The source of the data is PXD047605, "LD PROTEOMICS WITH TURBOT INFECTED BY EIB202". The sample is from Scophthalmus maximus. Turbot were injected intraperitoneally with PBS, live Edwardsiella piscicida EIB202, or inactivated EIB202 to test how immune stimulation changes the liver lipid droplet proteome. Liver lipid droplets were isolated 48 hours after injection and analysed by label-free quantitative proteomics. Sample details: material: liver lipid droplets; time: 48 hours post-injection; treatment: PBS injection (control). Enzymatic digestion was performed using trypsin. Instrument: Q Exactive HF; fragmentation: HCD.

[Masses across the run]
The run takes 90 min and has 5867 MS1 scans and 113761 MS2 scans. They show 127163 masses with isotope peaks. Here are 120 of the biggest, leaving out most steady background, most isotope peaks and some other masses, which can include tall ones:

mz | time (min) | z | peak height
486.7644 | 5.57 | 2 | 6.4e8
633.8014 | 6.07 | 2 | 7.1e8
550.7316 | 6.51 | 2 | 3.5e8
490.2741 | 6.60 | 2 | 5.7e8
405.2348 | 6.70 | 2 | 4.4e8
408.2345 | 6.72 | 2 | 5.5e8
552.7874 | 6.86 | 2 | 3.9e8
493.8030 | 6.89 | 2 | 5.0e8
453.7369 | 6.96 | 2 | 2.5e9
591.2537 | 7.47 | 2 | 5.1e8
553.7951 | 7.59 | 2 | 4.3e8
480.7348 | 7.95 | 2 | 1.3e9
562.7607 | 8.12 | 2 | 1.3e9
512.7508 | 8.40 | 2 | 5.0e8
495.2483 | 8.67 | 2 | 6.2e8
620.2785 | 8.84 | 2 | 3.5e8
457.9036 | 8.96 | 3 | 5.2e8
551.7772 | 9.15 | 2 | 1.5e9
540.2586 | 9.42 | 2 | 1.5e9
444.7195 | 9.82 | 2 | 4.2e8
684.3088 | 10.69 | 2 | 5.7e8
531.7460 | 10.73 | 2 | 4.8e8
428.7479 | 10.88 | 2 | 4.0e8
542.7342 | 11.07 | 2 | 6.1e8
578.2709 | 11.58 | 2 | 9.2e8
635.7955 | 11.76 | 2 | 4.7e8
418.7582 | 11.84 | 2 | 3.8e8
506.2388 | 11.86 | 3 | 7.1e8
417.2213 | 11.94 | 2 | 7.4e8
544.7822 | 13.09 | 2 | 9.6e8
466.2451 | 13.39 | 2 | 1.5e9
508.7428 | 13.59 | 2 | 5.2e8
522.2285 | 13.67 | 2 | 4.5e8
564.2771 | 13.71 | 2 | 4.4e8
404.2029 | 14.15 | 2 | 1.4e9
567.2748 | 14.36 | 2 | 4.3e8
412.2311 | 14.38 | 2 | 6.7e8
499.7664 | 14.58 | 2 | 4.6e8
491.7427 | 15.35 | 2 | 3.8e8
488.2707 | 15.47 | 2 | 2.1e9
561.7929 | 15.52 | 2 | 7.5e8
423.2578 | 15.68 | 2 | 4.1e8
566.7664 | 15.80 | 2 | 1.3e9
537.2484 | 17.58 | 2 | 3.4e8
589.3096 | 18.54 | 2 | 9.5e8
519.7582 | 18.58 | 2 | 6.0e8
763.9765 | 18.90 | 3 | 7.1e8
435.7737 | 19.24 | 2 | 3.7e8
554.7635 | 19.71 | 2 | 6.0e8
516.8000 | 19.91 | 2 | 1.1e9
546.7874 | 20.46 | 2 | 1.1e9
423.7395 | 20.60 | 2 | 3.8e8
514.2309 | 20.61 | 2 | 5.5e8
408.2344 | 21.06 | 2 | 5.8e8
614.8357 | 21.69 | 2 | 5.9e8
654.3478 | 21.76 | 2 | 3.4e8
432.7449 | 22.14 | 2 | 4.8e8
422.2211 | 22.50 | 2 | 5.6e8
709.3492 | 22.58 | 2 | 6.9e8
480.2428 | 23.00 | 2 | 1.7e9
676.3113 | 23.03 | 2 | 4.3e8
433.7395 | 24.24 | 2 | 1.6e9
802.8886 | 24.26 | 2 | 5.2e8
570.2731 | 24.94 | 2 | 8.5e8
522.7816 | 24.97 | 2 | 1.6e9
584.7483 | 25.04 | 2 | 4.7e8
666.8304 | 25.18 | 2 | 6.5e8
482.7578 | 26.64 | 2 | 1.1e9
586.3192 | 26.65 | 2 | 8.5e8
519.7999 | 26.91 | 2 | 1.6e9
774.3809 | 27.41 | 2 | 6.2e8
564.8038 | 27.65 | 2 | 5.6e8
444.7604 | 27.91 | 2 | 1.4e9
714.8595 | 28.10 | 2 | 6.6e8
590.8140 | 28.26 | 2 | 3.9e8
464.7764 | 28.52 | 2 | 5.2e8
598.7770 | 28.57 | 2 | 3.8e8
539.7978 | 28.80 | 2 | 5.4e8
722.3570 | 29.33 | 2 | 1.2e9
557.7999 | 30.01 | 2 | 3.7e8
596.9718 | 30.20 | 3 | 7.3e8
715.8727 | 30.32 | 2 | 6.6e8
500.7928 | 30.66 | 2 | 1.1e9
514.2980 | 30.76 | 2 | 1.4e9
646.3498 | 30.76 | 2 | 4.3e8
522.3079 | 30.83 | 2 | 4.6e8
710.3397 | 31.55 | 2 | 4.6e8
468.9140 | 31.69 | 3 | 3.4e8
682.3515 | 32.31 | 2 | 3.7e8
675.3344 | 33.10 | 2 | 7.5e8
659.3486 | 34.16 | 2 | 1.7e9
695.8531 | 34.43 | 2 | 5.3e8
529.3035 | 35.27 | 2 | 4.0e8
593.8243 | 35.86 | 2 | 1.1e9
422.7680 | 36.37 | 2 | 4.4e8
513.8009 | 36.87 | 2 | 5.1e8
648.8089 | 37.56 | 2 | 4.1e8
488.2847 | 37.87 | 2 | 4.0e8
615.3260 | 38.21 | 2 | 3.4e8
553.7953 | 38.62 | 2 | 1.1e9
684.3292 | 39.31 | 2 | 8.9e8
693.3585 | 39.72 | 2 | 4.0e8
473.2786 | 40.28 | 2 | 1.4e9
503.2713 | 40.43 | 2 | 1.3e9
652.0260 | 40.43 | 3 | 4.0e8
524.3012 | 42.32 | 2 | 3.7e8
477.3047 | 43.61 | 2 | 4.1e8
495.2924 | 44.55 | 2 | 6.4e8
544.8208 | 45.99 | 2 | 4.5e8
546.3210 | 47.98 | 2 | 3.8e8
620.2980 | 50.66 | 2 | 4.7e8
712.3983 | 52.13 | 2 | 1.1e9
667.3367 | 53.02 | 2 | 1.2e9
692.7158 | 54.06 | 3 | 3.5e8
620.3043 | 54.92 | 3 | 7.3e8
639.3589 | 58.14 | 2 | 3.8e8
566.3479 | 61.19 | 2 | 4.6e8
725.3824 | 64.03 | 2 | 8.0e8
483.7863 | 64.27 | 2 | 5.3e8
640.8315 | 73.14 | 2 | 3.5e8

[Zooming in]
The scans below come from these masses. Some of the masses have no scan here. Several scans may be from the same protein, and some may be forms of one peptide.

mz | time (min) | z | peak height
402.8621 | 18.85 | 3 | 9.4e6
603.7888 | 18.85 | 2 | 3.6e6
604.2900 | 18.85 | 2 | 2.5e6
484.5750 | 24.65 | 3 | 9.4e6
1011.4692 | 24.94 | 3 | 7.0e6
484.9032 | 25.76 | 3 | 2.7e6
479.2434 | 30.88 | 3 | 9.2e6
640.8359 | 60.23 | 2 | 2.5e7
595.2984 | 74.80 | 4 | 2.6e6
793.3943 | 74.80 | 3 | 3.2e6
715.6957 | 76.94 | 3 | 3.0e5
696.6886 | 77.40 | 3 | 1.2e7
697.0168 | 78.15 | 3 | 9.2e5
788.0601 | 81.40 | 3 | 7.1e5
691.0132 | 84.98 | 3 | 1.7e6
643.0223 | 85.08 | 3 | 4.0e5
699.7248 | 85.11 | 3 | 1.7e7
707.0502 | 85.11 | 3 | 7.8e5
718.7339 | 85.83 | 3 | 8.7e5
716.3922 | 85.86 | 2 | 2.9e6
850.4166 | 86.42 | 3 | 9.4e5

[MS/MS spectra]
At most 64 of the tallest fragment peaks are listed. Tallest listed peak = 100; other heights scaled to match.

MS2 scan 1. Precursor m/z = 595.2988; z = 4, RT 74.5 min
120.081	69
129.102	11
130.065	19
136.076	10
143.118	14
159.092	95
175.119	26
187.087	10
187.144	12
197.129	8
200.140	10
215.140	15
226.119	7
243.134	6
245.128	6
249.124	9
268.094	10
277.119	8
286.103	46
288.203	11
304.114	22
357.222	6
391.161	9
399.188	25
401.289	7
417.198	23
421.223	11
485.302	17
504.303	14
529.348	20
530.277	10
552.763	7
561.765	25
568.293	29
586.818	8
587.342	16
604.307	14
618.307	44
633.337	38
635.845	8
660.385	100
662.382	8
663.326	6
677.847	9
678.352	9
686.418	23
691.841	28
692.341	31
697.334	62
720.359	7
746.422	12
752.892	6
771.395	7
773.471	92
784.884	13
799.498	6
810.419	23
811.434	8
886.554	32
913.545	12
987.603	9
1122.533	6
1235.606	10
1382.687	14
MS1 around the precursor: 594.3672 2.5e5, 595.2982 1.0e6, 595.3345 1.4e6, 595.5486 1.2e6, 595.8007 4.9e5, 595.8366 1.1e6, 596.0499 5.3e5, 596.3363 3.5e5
Candidates:
1. DKPM[Oxidation]HPLETGLFWIEFVM[Oxidation]R - 90%
Labelled peaks:
- 120.08: Imm-F
- 159.09: Imm-W
- 175.12: y1
- 226.12: b2-H2O
- 357.22: y3-CH4SO
- 421.22: y3
- 552.76: b10-H2O 2+
- 561.77: b10 2+
- 568.29: y4
- 604.31: b15 3+
- 618.31: b11 2+
- 633.34: y5-CH4SO
- 691.84: b12 2+
- 692.34: b12 2+ isotope
- 697.33: y5
- 746.42: y6-CH4SO
- 784.88: b13 2+
- 810.42: y6
- 1122.53: b10
- 1235.61: b11
- 1382.69: b12

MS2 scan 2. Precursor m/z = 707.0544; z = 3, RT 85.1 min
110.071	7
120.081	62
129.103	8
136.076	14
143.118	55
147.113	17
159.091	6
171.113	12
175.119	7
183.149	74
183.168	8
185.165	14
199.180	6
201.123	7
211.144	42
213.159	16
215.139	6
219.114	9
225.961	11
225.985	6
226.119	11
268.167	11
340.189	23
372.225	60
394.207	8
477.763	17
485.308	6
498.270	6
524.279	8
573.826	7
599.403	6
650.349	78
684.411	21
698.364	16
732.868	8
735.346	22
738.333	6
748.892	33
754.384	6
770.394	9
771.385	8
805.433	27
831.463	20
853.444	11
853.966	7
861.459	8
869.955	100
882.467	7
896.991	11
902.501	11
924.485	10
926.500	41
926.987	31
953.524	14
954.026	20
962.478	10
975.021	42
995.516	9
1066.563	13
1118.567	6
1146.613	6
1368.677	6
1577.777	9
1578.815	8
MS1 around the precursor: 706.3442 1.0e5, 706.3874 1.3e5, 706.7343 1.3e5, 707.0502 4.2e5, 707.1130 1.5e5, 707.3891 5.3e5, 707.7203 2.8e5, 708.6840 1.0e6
Candidates:
1. GLPIEITSEIAAAFAQIPQK with a sodium ion in place of a proton (+21.982 Da); the site is not settled - 90%
Labelled peaks:
- 120.08: Imm-F
- 129.10: y1-H2O
- 143.12: a2
- 147.11: y1
- 171.11: b2
- 183.15: internal LP-CO
- 211.14: internal LP
- 215.14: internal IT
- 219.11: internal AF
- 226.12: internal PQ
- 268.17: b3
- 340.19: internal PIE
- 372.23: y3
- 485.31: y4
- 650.35: y18 3+
- 684.41: y6
- 698.36: y13 2+
- 748.89: y14 2+
- 805.43: y15 2+
- 831.46: y7
- 869.96: y16 2+
- 902.50: y8
- 926.50: y17 2+
- 962.48: b9
- 975.02: y18 2+
- 1146.61: b11

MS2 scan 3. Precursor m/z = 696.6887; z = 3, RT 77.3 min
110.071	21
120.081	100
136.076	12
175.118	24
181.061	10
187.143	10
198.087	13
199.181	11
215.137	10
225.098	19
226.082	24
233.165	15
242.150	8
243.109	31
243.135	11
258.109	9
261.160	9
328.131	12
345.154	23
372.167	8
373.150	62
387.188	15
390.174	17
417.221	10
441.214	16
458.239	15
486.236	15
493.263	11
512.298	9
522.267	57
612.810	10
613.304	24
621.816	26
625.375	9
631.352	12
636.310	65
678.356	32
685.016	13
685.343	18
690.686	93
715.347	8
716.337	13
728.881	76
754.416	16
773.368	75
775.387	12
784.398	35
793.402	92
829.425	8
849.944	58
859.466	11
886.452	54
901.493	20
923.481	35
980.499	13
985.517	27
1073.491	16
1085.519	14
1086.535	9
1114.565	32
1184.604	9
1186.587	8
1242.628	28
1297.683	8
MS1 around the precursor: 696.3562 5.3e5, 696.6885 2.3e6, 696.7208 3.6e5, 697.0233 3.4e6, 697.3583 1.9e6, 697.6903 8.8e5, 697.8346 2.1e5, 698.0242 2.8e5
Candidates:
1. QNFLETIQEVLHNPSYR - 99%
Labelled peaks:
- 110.07: Imm-H
- 120.08: Imm-F
- 136.08: Imm-Y
- 175.12: y1
- 187.14: internal TI-CO
- 215.14: internal TI
- 225.10: b2-H2O
- 226.08: b2-NH3
- 233.17: internal FL-CO
- 242.15: internal IQ
- 243.11: b2
- 243.14: internal LE
- 258.11: internal QE
- 261.16: internal FL
- 372.17: b3-H2O
- 373.15: b3-NH3
- 387.19: y6 2+
- 390.17: b3
- 486.24: b4-NH3
- 493.26: y8 2+
- 522.27: y4
- 612.81: y10-H2O 2+
- 613.30: y10-NH3 2+
- 621.82: y10 2+
- 636.31: y5
- 678.36: y11 2+
- 690.69: precursor-H2O 3+
- 715.35: b6-H2O
- 728.88: y12 2+
- 773.37: y6
- 775.39: b13-NH3 2+
- 784.40: y13-H2O 2+
- 793.40: y13 2+
- 849.94: y14 2+
- 886.45: y7
- 923.48: y15 2+
- 980.50: y16 2+
- 985.52: y8
- 1085.52: b9-H2O
- 1114.57: y9
- 1184.60: b10-H2O
- 1242.63: y10
- 1297.68: b11-H2O

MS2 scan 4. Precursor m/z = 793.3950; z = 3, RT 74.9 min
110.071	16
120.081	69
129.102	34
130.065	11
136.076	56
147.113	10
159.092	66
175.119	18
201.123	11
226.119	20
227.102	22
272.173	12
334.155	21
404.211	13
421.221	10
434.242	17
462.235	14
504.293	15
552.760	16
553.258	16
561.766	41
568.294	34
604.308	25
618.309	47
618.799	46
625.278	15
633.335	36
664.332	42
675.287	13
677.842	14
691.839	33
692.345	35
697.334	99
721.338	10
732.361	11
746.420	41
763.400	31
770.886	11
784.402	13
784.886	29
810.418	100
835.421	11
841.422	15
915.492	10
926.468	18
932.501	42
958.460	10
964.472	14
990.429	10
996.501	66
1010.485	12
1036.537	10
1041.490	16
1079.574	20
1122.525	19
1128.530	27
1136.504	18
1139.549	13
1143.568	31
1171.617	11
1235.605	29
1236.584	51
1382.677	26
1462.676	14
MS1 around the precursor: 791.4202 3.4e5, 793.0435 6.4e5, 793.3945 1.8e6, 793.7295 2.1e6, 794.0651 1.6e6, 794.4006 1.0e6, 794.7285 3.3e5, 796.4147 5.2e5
The same neutral mass as scan 1, at another charge and at about the same time. Recurring here: that scan's b12, b12 2+, b13 2+, y1, y3, y4, y5 and y6.
Candidates:
1. DKPM[Oxidation]HPLETGLFWIEFVM[Oxidation]R - 99%
Labelled peaks:
- 110.07: Imm-H
- 120.08: Imm-F
- 159.09: Imm-W
- 175.12: y1
- 226.12: b2-H2O
- 227.10: b2-NH3
- 334.16: internal FW
- 421.22: y3
- 504.29: y4-CH4SO
- 552.76: b10-H2O 2+
- 553.26: b10-NH3 2+
- 561.77: b10 2+
- 568.29: y4
- 618.31: b11 2+
- 625.28: b5
- 633.34: y5-CH4SO
- 691.84: b12 2+
- 692.35: b12 2+ isotope
- 697.33: y5
- 721.34: internal PM[Oxidation]HPLE
- 746.42: y6-CH4SO
- 784.89: b13 2+
- 810.42: y6
- 835.42: b7
- 841.42: b14 2+
- 932.50: y7-CH4SO
- 964.47: b8
- 996.50: y7
- 1010.49: y16-H2O 2+
- 1079.57: y8-CH4SO
- 1122.53: b10
- 1143.57: y8
- 1171.62: b11-CH4SO
- 1235.61: b11
- 1382.68: b12

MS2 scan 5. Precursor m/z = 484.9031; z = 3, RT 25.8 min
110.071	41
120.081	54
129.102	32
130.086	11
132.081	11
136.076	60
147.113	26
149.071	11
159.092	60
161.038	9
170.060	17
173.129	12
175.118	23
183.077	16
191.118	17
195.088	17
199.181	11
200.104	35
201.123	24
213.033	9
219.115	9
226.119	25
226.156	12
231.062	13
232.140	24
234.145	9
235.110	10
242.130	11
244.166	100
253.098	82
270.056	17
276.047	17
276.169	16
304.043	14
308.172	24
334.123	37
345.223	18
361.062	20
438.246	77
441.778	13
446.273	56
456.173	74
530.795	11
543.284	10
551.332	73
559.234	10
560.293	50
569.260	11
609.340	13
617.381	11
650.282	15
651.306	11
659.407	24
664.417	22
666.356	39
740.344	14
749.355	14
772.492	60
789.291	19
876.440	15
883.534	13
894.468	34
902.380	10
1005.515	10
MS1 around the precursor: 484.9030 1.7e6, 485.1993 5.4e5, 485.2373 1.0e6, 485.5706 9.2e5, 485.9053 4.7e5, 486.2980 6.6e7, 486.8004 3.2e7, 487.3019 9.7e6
Candidates:
1. WM[Oxidation]PQN[Deamidated]DLLGHPK - 95%
Labelled peaks:
- 110.07: Imm-H
- 129.10: y1-H2O
- 130.09: y1-NH3
- 147.11: y1
- 159.09: Imm-W
- 191.12: y3 2+
- 226.16: y2-H2O
- 244.17: y2
- 276.17: y5 2+
- 308.17: internal LGH
- 334.12: b2
- 438.25: y4
- 456.17: internal PQN[Deamidated]D
- 551.33: y5
- 559.23: b4
- 560.29: y10 2+
- 569.26: internal PQN[Deamidated]DL
- 664.42: y6
- 789.29: b6
- 894.47: y8
- 902.38: b7

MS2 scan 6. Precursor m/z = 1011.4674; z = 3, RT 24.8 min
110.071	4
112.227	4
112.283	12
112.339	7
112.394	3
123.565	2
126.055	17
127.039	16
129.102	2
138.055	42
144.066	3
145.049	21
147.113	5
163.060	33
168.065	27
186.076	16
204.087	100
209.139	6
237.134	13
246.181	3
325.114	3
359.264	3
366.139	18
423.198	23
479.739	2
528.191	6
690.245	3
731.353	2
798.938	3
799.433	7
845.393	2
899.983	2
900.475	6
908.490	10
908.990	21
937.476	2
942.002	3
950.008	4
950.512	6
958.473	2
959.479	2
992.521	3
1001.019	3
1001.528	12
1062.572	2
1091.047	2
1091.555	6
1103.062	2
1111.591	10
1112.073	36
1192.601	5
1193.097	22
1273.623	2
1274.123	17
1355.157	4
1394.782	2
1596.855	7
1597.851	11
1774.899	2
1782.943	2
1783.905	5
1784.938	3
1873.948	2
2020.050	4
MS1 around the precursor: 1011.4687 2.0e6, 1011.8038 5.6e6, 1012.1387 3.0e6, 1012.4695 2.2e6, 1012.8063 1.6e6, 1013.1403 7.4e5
Candidates:
1. HVGEPPNNLGN[Glycan:HexNAc2Hex5]NTLLVK - 90%
Labelled peaks:
- 110.07: Imm-H
- 129.10: y1-H2O
- 138.06: HexNAc fragment oxonium
- 144.07: HexNAc fragment oxonium
- 147.11: y1
- 168.07: HexNAc-2H2O oxonium
- 186.08: HexNAc-H2O oxonium
- 204.09: HexNAc oxonium
- 209.14: a2
- 237.13: b2
- 246.18: y2
- 359.26: y3
- 366.14: HexHexNAc oxonium
- 423.20: b4
- 479.74: b9 2+
- 528.19: Hex2HexNAc oxonium
- 731.35: b7
- 845.39: b8
- 908.49: Y0 2+
- 908.99: Y0 2+ isotope
- 958.47: b9
- 959.48: b9 isotope
- 1192.60: Y3 2+
- 1273.62: Y4 2+

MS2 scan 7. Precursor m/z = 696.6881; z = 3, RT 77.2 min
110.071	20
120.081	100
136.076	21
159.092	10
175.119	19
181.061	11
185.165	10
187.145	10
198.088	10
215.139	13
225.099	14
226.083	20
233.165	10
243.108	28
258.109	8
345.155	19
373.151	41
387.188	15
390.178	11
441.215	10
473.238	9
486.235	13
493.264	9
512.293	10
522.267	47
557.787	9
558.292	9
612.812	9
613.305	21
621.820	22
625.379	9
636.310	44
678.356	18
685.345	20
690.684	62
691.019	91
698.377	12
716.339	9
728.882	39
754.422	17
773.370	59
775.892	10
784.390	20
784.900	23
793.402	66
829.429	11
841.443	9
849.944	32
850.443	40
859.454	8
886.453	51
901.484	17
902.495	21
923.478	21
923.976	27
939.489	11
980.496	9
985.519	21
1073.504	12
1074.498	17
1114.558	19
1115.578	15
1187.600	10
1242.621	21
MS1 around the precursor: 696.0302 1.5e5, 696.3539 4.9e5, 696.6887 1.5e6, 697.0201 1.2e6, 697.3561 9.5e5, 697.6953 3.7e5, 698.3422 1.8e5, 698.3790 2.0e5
The same precursor as scan 3 and at about the same time. Shared peaks include scan 3's y10, y10 2+, y11 2+, y12 2+, y13 2+, y14 2+, y15 2+ and y16 2+.
Candidates:
1. QNFLETIQEVLHNPSYR - 99%
Labelled peaks:
- 110.07: Imm-H
- 120.08: Imm-F
- 136.08: Imm-Y
- 175.12: y1
- 187.15: internal TI-CO
- 215.14: internal TI
- 225.10: b2-H2O
- 226.08: b2-NH3
- 243.11: b2
- 258.11: internal QE
- 373.15: b3-NH3
- 387.19: y6 2+
- 390.18: b3
- 486.24: b4-NH3
- 493.26: y8 2+
- 522.27: y4
- 557.79: y9 2+
- 558.29: y9 2+ isotope
- 612.81: y10-H2O 2+
- 613.31: y10-NH3 2+
- 621.82: y10 2+
- 636.31: y5
- 678.36: y11 2+
- 690.68: precursor-H2O 3+
- 691.02: precursor-NH3 3+
- 728.88: y12 2+
- 773.37: y6
- 784.39: y13-H2O 2+
- 793.40: y13 2+
- 849.94: y14 2+
- 850.44: y14 2+ isotope
- 886.45: y7
- 923.48: y15 2+
- 923.98: y15 2+ isotope
- 980.50: y16 2+
- 985.52: y8
- 1114.56: y9
- 1242.62: y10

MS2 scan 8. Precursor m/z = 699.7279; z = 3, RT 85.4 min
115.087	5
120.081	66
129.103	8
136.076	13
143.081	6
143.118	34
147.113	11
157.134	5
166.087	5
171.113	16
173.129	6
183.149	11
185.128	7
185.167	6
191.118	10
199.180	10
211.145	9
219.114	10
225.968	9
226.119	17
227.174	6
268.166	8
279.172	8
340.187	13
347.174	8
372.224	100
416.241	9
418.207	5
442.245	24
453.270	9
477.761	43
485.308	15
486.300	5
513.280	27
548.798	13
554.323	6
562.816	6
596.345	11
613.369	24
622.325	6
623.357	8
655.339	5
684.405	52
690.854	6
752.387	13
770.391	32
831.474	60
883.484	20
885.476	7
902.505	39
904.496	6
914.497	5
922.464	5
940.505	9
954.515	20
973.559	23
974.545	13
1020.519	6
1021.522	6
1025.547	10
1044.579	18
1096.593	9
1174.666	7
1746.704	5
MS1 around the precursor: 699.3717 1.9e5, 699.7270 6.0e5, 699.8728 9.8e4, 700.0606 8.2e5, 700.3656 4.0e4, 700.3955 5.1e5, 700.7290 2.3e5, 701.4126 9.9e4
Against scan 2, the neutral mass is about 21.98 Da lighter. The peaks in common include scan 2's b2, b3, y1, y3, y4, y6, y7 and y8. Shifted by that mass: that scan's b9 to 940.51.
Candidates:
1. GLPIEITSEIAAAFAQIPQK - 99%
Labelled peaks:
- 115.09: internal AA-CO
- 120.08: Imm-F
- 129.10: y1-H2O
- 143.08: internal AA
- 143.12: a2
- 147.11: y1
- 157.13: internal IA-CO
- 171.11: b2
- 183.15: internal LP-CO
- 185.13: internal IA
- 191.12: internal AF-CO
- 211.15: internal LP
- 219.11: internal AF
- 226.12: internal PQ
- 268.17: b3
- 340.19: internal PIE
- 347.17: internal FAQ
- 372.22: y3
- 416.24: y7 2+
- 418.21: internal AFAQ
- 453.27: internal LPIE
- 485.31: y4
- 554.32: internal PIEIT
- 596.35: y5-NH3
- 613.37: y5
- 684.41: y6
- 831.47: y7
- 885.48: y8-NH3
- 902.51: y8
- 940.51: b9
- 1044.58: y10

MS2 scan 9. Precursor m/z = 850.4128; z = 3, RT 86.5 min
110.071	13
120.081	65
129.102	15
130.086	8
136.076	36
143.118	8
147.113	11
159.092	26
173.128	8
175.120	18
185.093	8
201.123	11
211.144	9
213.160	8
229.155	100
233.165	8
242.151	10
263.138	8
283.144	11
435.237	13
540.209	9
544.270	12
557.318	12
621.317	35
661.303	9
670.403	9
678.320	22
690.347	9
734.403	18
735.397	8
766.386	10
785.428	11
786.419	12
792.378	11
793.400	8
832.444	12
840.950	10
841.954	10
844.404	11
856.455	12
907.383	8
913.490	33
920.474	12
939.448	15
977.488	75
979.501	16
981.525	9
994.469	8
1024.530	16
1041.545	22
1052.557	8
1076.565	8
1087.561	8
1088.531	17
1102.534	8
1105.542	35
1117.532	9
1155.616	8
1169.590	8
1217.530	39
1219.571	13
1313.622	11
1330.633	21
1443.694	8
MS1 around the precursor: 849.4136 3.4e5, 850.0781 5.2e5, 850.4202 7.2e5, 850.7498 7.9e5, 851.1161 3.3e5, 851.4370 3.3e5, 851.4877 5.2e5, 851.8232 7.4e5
Candidates:
1. YFGPNVNFYDLLQGADIWLM[Oxidation]R picked at isotope +1 - 98%
Labelled peaks:
- 120.08: Imm-F
- 136.08: Imm-Y
- 159.09: Imm-W
- 175.12: y1
- 242.15: internal LQ
- 283.14: a2
- 435.24: y3
- 540.21: internal NFYD
- 544.27: y9-H2O 2+
- 557.32: y4-CH4SO
- 621.32: y4
- 661.30: b6-NH3
- 670.40: y5-CH4SO
- 678.32: b6
- 734.40: y5
- 785.43: y6-CH4SO
- 792.38: b7
- 844.40: precursor-NH3 3+
- 913.49: y8-CH4SO
- 920.47: y7
- 939.45: b8
- 977.49: y8
- 1041.55: y9-CH4SO
- 1088.53: y9-NH3
- 1105.54: y9
- 1217.53: b10
- 1330.63: b11
- 1443.69: b12

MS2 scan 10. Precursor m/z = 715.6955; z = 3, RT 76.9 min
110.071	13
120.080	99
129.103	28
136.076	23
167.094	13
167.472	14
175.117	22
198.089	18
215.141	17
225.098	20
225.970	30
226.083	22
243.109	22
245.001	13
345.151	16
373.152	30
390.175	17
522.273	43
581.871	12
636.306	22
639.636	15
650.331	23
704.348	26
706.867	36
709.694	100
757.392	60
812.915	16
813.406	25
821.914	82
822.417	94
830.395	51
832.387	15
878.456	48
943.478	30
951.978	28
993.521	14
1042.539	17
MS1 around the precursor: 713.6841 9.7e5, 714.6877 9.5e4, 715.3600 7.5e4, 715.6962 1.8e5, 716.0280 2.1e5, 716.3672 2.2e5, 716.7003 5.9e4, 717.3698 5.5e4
Against scan 3, the neutral mass is about 57.02 Da heavier. The peaks in common include that scan's b2, b3, y1, y4 and y5. Shifted by that mass, divided by the ion's charge: scan 3's y6 to 830.40, y7 to 943.48, y8 to 1042.54, y10 2+ to 650.33, y11 2+ to 706.87.
Candidates:
1. QNFLETIQEVLH[Carbamidomethyl]NPSYR - 90%
Labelled peaks:
- 110.07: Imm-H
- 120.08: Imm-F
- 136.08: Imm-Y
- 175.12: y1
- 215.14: internal TI
- 225.10: b2-H2O
- 226.08: b2-NH3
- 243.11: b2
- 373.15: b3-NH3
- 390.18: b3
- 522.27: y4
- 636.31: y5
- 650.33: y10 2+
- 706.87: y11 2+
- 709.69: precursor-H2O 3+
- 757.39: y12 2+
- 812.92: y13-H2O 2+
- 813.41: y13-NH3 2+
- 821.91: y13 2+
- 822.42: y13 2+ isotope
- 830.40: y6
- 878.46: y14 2+
- 943.48: y7
- 951.98: y15 2+
- 1042.54: y8

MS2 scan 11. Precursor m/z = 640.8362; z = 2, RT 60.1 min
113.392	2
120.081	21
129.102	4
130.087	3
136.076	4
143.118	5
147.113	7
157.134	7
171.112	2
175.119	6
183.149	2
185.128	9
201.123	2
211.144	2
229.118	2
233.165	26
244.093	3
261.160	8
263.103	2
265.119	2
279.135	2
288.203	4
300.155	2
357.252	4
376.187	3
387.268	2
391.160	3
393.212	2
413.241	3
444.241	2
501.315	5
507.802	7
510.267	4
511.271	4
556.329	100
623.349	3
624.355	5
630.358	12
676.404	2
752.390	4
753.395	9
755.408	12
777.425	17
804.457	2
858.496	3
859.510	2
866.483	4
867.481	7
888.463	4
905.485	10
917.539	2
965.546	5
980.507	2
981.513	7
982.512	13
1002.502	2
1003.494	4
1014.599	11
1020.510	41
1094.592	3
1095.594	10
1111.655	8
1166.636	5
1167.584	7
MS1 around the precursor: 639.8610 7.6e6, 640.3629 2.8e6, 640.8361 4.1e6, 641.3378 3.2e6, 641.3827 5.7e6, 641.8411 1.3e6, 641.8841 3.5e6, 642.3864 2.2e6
Candidates:
1. LFDQFENVLR - 99%
Labelled peaks:
- 120.08: Imm-F
- 175.12: y1
- 233.17: a2
- 261.16: b2
- 288.20: y2
- 376.19: b3
- 387.27: y3
- 391.16: internal FDQ
- 444.24: y7-H2O 2+
- 501.32: y4
- 630.36: y5
- 777.43: y6
- 888.46: y7-NH3
- 905.49: y7
- 1002.50: y8-H2O
- 1003.49: y8-NH3
- 1020.51: y8
- 1167.58: y9

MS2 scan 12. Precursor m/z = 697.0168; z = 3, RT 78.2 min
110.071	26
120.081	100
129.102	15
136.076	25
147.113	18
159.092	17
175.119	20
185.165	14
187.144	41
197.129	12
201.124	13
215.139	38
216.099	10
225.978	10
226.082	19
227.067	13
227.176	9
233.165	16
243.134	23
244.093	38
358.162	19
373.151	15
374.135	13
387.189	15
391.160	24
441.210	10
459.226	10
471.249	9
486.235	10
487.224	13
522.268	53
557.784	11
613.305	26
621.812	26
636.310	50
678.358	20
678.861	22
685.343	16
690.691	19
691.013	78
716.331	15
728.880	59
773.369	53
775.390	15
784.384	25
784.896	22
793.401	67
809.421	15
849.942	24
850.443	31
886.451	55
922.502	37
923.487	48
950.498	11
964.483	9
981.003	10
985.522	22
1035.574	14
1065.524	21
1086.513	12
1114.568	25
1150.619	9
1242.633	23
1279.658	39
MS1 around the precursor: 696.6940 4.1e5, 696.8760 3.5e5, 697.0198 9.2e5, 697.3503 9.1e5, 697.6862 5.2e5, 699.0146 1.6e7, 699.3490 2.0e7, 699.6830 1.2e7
Relative to scan 3, the neutral mass is about 0.98 Da heavier. The peaks in common include scan 3's y9, y10, y10 2+, y11 2+, y12 2+, y13 2+, y14 2+ and y15 2+. Moved by the same mass, divided by the ion's charge: that scan's b2 to 244.09, b3 to 391.16, y16 2+ to 981.00.
Candidates:
1. QN[Deamidated]FLETIQEVLHNPSYR - 95%
Labelled peaks:
- 110.07: Imm-H
- 120.08: Imm-F
- 136.08: Imm-Y
- 175.12: y1
- 187.14: internal TI-CO
- 197.13: internal TI-H2O
- 215.14: internal TI
- 216.10: a2
- 226.08: b2-H2O
- 227.07: b2-NH3
- 243.13: internal LE
- 244.09: b2
- 373.15: b3-H2O
- 374.14: b3-NH3
- 387.19: y6 2+
- 391.16: b3
- 486.24: b4-H2O
- 487.22: b4-NH3
- 522.27: y4
- 557.78: y9 2+
- 613.31: y10-NH3 2+
- 621.81: y10 2+
- 636.31: y5
- 678.36: y11 2+
- 678.86: y11 2+ isotope
- 691.01: precursor-H2O 3+
- 716.33: b6-H2O
- 728.88: y12 2+
- 773.37: y6
- 775.39: b13-H2O 2+
- 784.38: b13 2+
- 784.90: y13-NH3 2+
- 793.40: y13 2+
- 849.94: y14 2+
- 850.44: y14 2+ isotope
- 886.45: y7
- 923.49: y15 2+
- 981.00: y16 2+
- 985.52: y8
- 1086.51: b9-H2O
- 1114.57: y9
- 1242.63: y10

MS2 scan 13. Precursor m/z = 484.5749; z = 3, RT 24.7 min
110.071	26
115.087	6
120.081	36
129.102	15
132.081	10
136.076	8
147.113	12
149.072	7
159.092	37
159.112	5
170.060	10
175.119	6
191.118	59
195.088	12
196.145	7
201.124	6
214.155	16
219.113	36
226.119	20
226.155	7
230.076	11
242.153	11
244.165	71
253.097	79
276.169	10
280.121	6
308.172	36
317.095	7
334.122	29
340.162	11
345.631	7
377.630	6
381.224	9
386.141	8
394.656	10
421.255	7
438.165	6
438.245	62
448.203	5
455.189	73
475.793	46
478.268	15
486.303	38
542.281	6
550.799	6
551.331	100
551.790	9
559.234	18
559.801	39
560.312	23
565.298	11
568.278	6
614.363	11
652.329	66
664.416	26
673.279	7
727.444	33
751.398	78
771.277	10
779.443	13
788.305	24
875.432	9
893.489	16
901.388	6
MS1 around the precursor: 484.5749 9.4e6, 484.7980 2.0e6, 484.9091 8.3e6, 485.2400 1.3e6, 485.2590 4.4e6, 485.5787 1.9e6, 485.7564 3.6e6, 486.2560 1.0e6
Compared with scan 5, this peptide measures about 0.98 Da lighter. Recurring here: scan 5's b4, y1, y2, y3 2+, y4, y5, y5 2+ and y6. Shifted by that mass, divided by the ion's charge: that scan's b6 to 788.31, b7 to 901.39, y8 to 893.49, y10 2+ to 559.80.
Candidates:
1. WM[Oxidation]PQNDLLGHPK - 99%
Labelled peaks:
- 110.07: Imm-H
- 129.10: y1-H2O
- 147.11: y1
- 159.09: Imm-W
- 191.12: y3 2+
- 195.09: internal GH
- 226.12: internal PQ
- 226.16: y2-H2O
- 230.08: internal ND
- 244.17: y2
- 276.17: y5 2+
- 308.17: internal LGH
- 334.12: b2
- 340.16: internal PQN
- 381.22: y3
- 421.26: internal LLGH
- 438.25: y4
- 455.19: internal PQND
- 550.80: y10-H2O 2+
- 551.33: y5
- 559.23: b4
- 559.80: y10 2+
- 664.42: y6
- 673.28: b5
- 771.28: b6-NH3
- 779.44: y7
- 788.31: b6
- 893.49: y8
- 901.39: b7
Likely interfering peptide: AFVSSPSFK/2 at m/z 485.26, with b2 219.11, y4 478.27, y5 565.30, y6 652.33, y7 751.40

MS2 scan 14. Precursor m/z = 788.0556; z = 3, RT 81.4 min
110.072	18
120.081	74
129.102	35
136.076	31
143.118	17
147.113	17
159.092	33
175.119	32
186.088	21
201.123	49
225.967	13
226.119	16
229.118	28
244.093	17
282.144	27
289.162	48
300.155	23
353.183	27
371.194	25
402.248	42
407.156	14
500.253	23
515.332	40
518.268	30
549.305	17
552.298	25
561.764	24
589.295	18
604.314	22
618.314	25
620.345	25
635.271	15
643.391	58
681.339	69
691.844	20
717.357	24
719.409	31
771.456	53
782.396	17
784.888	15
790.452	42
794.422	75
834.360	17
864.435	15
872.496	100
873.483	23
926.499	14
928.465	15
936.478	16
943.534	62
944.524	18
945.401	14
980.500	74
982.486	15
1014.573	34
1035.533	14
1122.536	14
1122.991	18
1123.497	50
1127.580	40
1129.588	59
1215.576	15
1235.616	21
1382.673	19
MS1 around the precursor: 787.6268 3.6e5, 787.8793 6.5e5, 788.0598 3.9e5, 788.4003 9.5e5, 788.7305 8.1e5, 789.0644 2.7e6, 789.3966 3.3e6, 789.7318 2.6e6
Against scan 4, this peptide measures about 16.02 Da lighter. The peaks in common include that scan's b10, b10 2+, b11, b11 2+, b12, b12 2+, b13 2+ and y1. Shifted by that mass: scan 4's y7 to 980.50.
Candidates:
1. DKPM[Oxidation]HPLETGLFWIEFVMR - 90%
Labelled peaks:
- 110.07: Imm-H
- 120.08: Imm-F
- 159.09: Imm-W
- 175.12: y1
- 226.12: b2-H2O
- 552.30: y4
- 561.76: b10 2+
- 618.31: b11 2+
- 681.34: y5
- 691.84: b12 2+
- 782.40: precursor-NH3 3+
- 784.89: b13 2+
- 794.42: y6
- 980.50: y7
- 1122.54: b10
- 1127.58: y8
- 1235.62: b11
- 1382.67: b12
Likely interfering peptide: GQDM[Oxidation]ETEAHQNKLEEMINELAVAMTAVK/4 at m/z 787.38, with y1 147.11, b2 186.09, y5 549.31, y6 620.35, y7 719.41, y8 790.45

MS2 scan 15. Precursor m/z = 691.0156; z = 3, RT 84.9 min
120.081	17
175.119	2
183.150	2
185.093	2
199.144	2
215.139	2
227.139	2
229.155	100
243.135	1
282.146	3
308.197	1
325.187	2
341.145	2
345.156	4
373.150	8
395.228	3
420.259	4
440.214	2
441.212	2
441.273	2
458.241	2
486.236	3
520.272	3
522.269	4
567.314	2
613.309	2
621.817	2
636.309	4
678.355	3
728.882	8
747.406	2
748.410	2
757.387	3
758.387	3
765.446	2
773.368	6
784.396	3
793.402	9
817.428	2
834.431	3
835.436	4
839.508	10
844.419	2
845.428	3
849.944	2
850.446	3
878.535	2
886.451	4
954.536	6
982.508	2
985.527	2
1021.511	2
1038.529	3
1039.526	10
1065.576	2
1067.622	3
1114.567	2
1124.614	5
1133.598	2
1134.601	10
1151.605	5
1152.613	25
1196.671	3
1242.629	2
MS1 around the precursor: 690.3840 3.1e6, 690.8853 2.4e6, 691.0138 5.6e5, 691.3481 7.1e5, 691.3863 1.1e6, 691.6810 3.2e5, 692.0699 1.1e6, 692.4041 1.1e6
Relative to scan 7, the neutral mass is about 17.02 Da lighter. Shared peaks include that scan's y8, y9, y10, y10 2+, y11 2+, y12 2+, y13 2+ and y14 2+.
Candidates:
1. [Gln->pyro-Glu]-QNFLETIQEVLHNPSYR - 99%
Labelled peaks:
- 120.08: Imm-F
- 175.12: y1
- 345.16: a3
- 373.15: b3
- 458.24: a4
- 486.24: b4
- 522.27: y4
- 613.31: y10-NH3 2+
- 621.82: y10 2+
- 636.31: y5
- 678.36: y11 2+
- 728.88: y12 2+
- 773.37: y6
- 784.40: y13-H2O 2+
- 793.40: y13 2+
- 849.94: y14 2+
- 850.45: y14 2+ isotope
- 886.45: y7
- 985.53: y8
- 1114.57: y9
- 1242.63: y10

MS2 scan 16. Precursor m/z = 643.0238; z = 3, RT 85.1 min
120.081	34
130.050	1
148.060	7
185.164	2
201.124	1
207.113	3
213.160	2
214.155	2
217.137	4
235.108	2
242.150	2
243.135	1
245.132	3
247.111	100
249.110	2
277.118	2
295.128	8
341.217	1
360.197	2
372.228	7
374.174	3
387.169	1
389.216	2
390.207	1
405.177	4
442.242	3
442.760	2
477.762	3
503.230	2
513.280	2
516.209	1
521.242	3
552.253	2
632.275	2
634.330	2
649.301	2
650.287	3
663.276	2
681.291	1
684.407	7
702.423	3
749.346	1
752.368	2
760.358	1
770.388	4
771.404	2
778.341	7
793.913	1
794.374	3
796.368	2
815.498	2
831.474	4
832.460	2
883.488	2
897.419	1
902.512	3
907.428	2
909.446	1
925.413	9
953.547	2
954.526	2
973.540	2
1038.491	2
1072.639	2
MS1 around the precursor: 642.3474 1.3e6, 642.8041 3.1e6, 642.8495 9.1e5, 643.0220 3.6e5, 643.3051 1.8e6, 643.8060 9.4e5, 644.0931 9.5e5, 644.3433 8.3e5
Compared with scan 8, the neutral mass is about 170.11 Da lighter. The two peak together, so the shorter may have broken off the longer in the ion source. The peaks in common include that scan's y3, y6, y7 and y8. Moved by the same mass: that scan's b9 to 770.39 (b7 here).
Candidates:
1. PIEITSEIAAAFAQIPQK - 90%
Labelled peaks:
- 120.08: Imm-F
- 372.23: y3
- 684.41: y6
- 752.37: b7-H2O
- 770.39: b7
- 831.47: y7
- 883.49: b8
- 902.51: y8
- 954.53: b9
- 973.54: y9

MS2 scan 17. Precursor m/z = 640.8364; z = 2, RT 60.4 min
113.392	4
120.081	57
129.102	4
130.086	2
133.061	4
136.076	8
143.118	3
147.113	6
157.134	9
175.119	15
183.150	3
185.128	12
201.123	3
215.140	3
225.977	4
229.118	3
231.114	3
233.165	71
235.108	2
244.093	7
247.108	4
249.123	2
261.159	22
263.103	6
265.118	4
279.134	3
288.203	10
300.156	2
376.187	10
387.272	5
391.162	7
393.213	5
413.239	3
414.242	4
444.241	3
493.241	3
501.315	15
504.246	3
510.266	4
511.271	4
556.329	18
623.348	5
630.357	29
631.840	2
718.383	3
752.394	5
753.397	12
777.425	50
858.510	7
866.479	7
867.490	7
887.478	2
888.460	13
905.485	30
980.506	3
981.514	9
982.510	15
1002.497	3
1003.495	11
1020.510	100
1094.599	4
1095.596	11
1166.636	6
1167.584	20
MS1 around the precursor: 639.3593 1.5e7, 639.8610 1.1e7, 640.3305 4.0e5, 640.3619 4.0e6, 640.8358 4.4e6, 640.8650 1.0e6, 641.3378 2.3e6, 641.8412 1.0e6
Same precursor as scan 11 and at about the same time. The peaks in common include that scan's y2, y3, y4, y5, y6, y7, y8 and y9.
Candidates:
1. LFDQFENVLR - 99%
Labelled peaks:
- 120.08: Imm-F
- 175.12: y1
- 233.17: a2
- 235.11: internal FD-CO
- 244.09: internal DQ
- 261.16: b2
- 263.10: internal FD
- 288.20: y2
- 376.19: b3
- 387.27: y3
- 391.16: internal FDQ
- 444.24: y7-H2O 2+
- 501.32: y4
- 504.25: b4
- 630.36: y5
- 777.43: y6
- 887.48: y7-H2O
- 888.46: y7-NH3
- 905.49: y7
- 1002.50: y8-H2O
- 1020.51: y8
- 1167.58: y9

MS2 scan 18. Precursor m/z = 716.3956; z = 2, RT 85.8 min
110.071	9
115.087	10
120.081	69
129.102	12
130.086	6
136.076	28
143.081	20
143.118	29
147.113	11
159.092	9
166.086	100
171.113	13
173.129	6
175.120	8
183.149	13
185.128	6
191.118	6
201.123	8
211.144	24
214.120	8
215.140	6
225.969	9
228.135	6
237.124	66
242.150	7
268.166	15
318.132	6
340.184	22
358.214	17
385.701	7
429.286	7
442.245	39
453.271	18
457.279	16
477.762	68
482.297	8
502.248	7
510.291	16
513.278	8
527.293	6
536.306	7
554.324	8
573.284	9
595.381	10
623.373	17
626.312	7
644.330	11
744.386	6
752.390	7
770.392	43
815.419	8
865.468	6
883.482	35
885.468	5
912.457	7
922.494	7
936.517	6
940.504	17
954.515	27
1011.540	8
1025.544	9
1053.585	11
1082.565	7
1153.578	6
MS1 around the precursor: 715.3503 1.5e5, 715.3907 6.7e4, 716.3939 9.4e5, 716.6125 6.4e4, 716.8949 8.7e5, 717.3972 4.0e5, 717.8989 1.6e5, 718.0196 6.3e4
Compared with scan 8, this peptide measures about 665.39 Da lighter. The peaks in common include that scan's b2, b3 and b9. Shifted by that mass: that scan's y7 to 166.09 (y1 here), y8 to 237.12 (y2 here).
Candidates:
1. GLPIEITSEIAAAF - 90%
Labelled peaks:
- 120.08: Imm-F
- 143.12: a2
- 166.09: y1
- 171.11: b2
- 214.12: internal AAA
- 237.12: y2
- 268.17: b3
- 318.13: internal TSE
- 340.18: internal PIE
- 453.27: internal LPIE
- 482.30: a5
- 510.29: b5
- 554.32: internal PIEIT
- 595.38: a6
- 623.37: b6
- 922.49: y9
- 940.50: b9
- 1053.59: b10

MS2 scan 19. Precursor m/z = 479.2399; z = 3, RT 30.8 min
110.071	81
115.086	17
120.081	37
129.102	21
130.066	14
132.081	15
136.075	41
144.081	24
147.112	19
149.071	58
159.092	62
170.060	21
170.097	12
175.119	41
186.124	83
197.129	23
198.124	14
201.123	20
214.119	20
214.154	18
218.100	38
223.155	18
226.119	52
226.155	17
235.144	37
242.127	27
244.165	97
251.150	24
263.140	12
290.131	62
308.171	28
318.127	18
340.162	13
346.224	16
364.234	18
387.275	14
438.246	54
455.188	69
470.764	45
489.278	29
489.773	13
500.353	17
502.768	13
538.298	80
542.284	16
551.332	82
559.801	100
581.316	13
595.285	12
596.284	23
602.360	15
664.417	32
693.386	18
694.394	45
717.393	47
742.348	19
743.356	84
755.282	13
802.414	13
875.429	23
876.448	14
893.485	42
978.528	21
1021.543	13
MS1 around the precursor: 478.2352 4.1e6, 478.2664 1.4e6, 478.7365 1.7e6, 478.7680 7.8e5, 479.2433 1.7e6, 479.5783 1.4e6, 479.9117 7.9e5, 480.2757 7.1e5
Against scan 13, the neutral mass is about 16.01 Da lighter. Recurring here: scan 13's y1, y2, y4, y5, y6, y8 and y10 2+.
Candidates:
1. WMPQNDLLGHPK - 90%
Labelled peaks:
- 110.07: Imm-H
- 129.10: y1-H2O
- 147.11: y1
- 159.09: Imm-W
- 226.16: y2-H2O
- 244.17: y2
- 290.13: a2
- 308.17: internal LGH
- 318.13: b2
- 340.16: internal PQN
- 438.25: y4
- 455.19: internal PQND
- 551.33: y5
- 559.80: y10 2+
- 664.42: y6
- 755.28: b6-NH3
- 893.49: y8
- 1021.54: y9

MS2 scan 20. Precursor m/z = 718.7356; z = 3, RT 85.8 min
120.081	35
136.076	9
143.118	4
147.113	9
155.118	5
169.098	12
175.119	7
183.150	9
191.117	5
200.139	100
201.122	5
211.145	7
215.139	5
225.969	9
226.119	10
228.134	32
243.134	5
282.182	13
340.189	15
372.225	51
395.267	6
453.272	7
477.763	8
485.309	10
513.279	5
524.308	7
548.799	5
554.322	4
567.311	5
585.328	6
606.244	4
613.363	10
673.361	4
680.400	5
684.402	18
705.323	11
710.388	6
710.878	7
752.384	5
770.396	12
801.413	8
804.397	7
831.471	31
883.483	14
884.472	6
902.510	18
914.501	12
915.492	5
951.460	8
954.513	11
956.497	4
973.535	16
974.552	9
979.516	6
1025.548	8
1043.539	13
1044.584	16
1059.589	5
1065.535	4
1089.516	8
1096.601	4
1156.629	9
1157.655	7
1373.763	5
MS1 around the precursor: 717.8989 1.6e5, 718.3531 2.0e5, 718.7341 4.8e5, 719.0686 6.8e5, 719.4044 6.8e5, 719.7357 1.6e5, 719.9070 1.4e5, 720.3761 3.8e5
Against scan 8, this peptide measures about 57.02 Da heavier. Recurring here: that scan's y1, y3, y4, y5, y6, y7, y8 and y10. Shifted by that mass: that scan's b2 to 228.13.
Candidates:
1. [Carbamidomethyl]-GLPIEITSEIAAAFAQIPQK - 70%
Labelled peaks:
- 120.08: Imm-F
- 147.11: y1
- 183.15: internal LP-CO
- 200.14: a2
- 211.15: internal LP
- 215.14: internal IT
- 226.12: internal PQ
- 228.13: b2
- 243.13: internal IE
- 340.19: internal PIE
- 372.23: y3
- 453.27: internal LPIE
- 485.31: y4
- 567.31: b5
- 613.36: y5
- 680.40: b6
- 684.40: y6
- 831.47: y7
- 902.51: y8
- 915.49: y17 2+
- 973.54: y9
- 979.52: b9-H2O
- 1044.58: y10
- 1157.66: y11
- 1373.76: y13

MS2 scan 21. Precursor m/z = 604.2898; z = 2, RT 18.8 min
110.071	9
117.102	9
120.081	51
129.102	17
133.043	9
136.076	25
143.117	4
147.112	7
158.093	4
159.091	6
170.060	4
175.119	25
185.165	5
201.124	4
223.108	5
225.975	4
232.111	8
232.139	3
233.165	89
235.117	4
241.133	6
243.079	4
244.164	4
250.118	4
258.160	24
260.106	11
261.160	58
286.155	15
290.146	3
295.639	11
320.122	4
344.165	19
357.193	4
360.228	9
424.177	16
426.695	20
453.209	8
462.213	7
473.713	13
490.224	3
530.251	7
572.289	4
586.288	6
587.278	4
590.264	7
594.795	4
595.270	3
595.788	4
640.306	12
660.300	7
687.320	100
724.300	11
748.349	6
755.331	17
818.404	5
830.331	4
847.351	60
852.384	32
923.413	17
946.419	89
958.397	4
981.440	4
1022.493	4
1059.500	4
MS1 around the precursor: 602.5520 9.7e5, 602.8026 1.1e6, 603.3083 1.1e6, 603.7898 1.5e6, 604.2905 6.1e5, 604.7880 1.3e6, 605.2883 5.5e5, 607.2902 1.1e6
Candidates:
1. FIVC[Carbamidomethyl]PHYDR picked at isotope +1 - 99%
Labelled peaks:
- 110.07: Imm-H
- 120.08: Imm-F
- 133.04: Imm-C(cam)
- 136.08: Imm-Y
- 158.09: y1-NH3
- 175.12: y1
- 232.11: internal VC[Carbamidomethyl]-CO
- 233.17: a2
- 235.12: internal PH
- 260.11: internal VC[Carbamidomethyl]
- 261.16: b2
- 290.15: y2
- 295.64: y4 2+
- 344.17: y5 2+
- 360.23: b3
- 424.18: y6 2+
- 453.21: y3
- 473.71: y7 2+
- 530.25: y8 2+
- 590.26: y4
- 687.32: y5
- 830.33: y6-NH3
- 847.35: y6
- 946.42: y7
- 1059.50: y8

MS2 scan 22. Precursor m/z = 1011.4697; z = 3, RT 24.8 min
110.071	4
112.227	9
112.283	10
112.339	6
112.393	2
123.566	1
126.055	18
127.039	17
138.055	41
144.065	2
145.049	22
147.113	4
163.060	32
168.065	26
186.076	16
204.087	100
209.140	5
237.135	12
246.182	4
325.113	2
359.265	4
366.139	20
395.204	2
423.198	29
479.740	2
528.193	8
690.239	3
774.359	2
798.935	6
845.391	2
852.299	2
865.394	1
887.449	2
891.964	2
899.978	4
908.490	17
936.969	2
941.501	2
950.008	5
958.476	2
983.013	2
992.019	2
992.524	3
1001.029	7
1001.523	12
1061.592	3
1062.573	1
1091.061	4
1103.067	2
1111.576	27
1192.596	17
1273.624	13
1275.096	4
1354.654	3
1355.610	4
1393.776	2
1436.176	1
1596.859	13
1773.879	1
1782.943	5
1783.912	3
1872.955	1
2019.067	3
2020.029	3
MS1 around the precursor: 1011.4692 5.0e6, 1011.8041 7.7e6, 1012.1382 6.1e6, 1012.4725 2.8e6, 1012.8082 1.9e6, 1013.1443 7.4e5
Candidates:
1. HVGEPPNNLGN[Glycan:HexNAc2Hex5]NTLLVK - 90%
Labelled peaks:
- 110.07: Imm-H
- 138.06: HexNAc fragment oxonium
- 144.07: HexNAc fragment oxonium
- 147.11: y1
- 168.07: HexNAc-2H2O oxonium
- 186.08: HexNAc-H2O oxonium
- 204.09: HexNAc oxonium
- 209.14: a2
- 237.14: b2
- 246.18: y2
- 359.27: y3
- 366.14: HexHexNAc oxonium
- 395.20: a4
- 423.20: b4
- 479.74: b9 2+
- 528.19: Hex2HexNAc oxonium
- 845.39: b8
- 908.49: Y0 2+
- 958.48: b9
- 1111.58: Y2 2+
- 1192.60: Y3 2+
- 1273.62: Y4 2+
- 1354.65: Y5 2+
- 1393.78: y13
- 2019.07: Y1

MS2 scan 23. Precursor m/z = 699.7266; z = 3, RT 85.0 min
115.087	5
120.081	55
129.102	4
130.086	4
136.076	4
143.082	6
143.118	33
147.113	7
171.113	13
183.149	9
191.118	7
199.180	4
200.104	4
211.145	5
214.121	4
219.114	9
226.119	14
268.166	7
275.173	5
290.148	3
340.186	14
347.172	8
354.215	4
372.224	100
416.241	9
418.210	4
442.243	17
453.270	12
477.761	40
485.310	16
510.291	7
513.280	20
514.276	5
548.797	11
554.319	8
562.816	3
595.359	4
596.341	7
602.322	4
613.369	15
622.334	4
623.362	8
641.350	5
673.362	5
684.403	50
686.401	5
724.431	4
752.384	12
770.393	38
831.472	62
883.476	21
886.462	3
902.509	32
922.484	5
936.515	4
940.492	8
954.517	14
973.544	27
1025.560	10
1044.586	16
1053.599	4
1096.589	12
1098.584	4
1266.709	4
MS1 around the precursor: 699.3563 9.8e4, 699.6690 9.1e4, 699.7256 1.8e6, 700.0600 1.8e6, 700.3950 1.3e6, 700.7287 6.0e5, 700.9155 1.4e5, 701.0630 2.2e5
Same precursor as scan 8 and at about the same time. Shared peaks include scan 8's y3, y4, y5, y6, y7, y7 2+, y8 and y10.
Candidates:
1. GLPIEITSEIAAAFAQIPQK - 99%
Labelled peaks:
- 115.09: internal AA-CO
- 120.08: Imm-F
- 129.10: y1-H2O
- 130.09: y1-NH3
- 143.08: internal AA
- 143.12: a2
- 147.11: y1
- 171.11: b2
- 183.15: internal LP-CO
- 191.12: internal AF-CO
- 200.10: internal AQ
- 211.15: internal LP
- 214.12: internal AAA
- 219.11: internal AF
- 226.12: internal PQ
- 268.17: b3
- 275.17: y2
- 290.15: internal AAF
- 340.19: internal PIE
- 347.17: internal FAQ
- 354.22: y3-H2O
- 372.22: y3
- 416.24: y7 2+
- 418.21: internal AFAQ
- 453.27: internal LPIE
- 485.31: y4
- 510.29: b5
- 514.28: y10-NH3 2+
- 554.32: internal PIEIT
- 596.34: y5-NH3
- 613.37: y5
- 641.35: internal PIEITS
- 684.40: y6
- 724.43: b7
- 831.47: y7
- 902.51: y8
- 922.48: b9-H2O
- 940.49: b9
- 973.54: y9
- 1044.59: y10
- 1053.60: b10
- 1266.71: b13

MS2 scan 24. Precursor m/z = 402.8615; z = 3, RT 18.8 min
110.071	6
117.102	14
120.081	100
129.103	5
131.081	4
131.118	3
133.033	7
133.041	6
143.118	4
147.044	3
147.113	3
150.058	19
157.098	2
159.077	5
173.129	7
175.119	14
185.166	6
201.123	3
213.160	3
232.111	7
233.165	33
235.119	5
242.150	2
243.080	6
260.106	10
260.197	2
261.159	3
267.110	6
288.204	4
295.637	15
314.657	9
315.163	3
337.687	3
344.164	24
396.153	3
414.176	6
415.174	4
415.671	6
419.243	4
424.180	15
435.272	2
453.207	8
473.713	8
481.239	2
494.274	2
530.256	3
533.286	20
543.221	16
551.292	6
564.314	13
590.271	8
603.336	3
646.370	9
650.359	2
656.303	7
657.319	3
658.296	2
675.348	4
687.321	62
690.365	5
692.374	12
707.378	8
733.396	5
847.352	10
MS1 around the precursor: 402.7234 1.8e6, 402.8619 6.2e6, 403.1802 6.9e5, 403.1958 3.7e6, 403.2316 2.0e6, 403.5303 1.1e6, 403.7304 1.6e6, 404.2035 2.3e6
Candidates:
1. FIVC[Carbamidomethyl]PHYDR - 99%
Labelled peaks:
- 110.07: Imm-H
- 120.08: Imm-F
- 175.12: y1
- 185.17: internal IV-CO
- 213.16: internal IV
- 232.11: internal VC[Carbamidomethyl]-CO
- 233.17: a2
- 235.12: internal PH
- 260.11: internal VC[Carbamidomethyl]
- 261.16: b2
- 295.64: y4 2+
- 344.16: y5 2+
- 415.17: y6-H2O 2+
- 415.67: y6-NH3 2+
- 424.18: y6 2+
- 453.21: y3
- 473.71: y7 2+
- 530.26: y8 2+
- 590.27: y4
- 687.32: y5
- 847.35: y6

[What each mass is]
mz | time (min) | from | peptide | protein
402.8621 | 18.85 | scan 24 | FIVC[Carbamidomethyl]PHYDR | UDP-glucuronosyltransferase (A0A2U9CND9)
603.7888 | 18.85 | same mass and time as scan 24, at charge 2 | FIVC[Carbamidomethyl]PHYDR | UDP-glucuronosyltransferase (A0A2U9CND9)
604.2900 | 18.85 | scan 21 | FIVC[Carbamidomethyl]PHYDR picked at isotope +1 | UDP-glucuronosyltransferase (A0A2U9CND9)
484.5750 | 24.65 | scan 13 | WM[Oxidation]PQNDLLGHPK | UDP-glucuronosyltransferase (A0A2U9CND9)
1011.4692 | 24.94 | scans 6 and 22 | HVGEPPNNLGN[Glycan:HexNAc2Hex5]NTLLVK | UDP-glucuronosyltransferase (A0A2U9CND9)
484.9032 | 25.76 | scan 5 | WM[Oxidation]PQN[Deamidated]DLLGHPK | UDP-glucuronosyltransferase (A0A2U9CND9)
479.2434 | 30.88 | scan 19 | WMPQNDLLGHPK | UDP-glucuronosyltransferase (A0A2U9CND9)
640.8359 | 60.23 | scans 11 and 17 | LFDQFENVLR | UDP-glucuronosyltransferase (A0A2U9CND9)
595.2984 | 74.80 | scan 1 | DKPM[Oxidation]HPLETGLFWIEFVM[Oxidation]R | UDP-glucuronosyltransferase (A0A2U9CND9)
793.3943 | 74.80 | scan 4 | DKPM[Oxidation]HPLETGLFWIEFVM[Oxidation]R | UDP-glucuronosyltransferase (A0A2U9CND9)
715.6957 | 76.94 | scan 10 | QNFLETIQEVLH[Carbamidomethyl]NPSYR | UDP-glucuronosyltransferase (A0A2U9CND9)
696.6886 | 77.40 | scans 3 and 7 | QNFLETIQEVLHNPSYR | UDP-glucuronosyltransferase (A0A2U9CND9)
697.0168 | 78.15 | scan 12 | QN[Deamidated]FLETIQEVLHNPSYR | UDP-glucuronosyltransferase (A0A2U9CND9)
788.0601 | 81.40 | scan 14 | DKPM[Oxidation]HPLETGLFWIEFVMR | UDP-glucuronosyltransferase (A0A2U9CND9)
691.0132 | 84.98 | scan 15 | [Gln->pyro-Glu]-QNFLETIQEVLHNPSYR | UDP-glucuronosyltransferase (A0A2U9CND9)
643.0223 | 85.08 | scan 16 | PIEITSEIAAAFAQIPQK | UDP-glucuronosyltransferase (A0A2U9CND9)
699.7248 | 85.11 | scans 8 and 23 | GLPIEITSEIAAAFAQIPQK | UDP-glucuronosyltransferase (A0A2U9CND9)
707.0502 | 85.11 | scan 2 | GLPIEITSEIAAAFAQIPQK with a sodium ion in place of a proton (+21.982 Da); the site is not settled | UDP-glucuronosyltransferase (A0A2U9CND9)
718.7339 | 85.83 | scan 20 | [Carbamidomethyl]-GLPIEITSEIAAAFAQIPQK (uncertain) | UDP-glucuronosyltransferase (A0A2U9CND9), if the peptide is right
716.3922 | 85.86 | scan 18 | GLPIEITSEIAAAF | UDP-glucuronosyltransferase (A0A2U9CND9)
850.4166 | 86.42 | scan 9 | YFGPNVNFYDLLQGADIWLM[Oxidation]R picked at isotope +1 | UDP-glucuronosyltransferase (A0A2U9CND9)

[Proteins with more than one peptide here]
- Scans 1, 2, 3, 4, 5, 6, 7, 8, 9, 10, 11, 12, 13, 14, 15, 16, 17, 18, 19, 21, 22, 23 and 24: 10 peptides of UDP-glucuronosyltransferase (F2P81_022751, A0A2U9CND9). These scans cover residues 230-238, 243-263, 319-338, 343-371, 400-409, 427-443 and 455-473 of its 532 residues. Scan 20 may belong here too.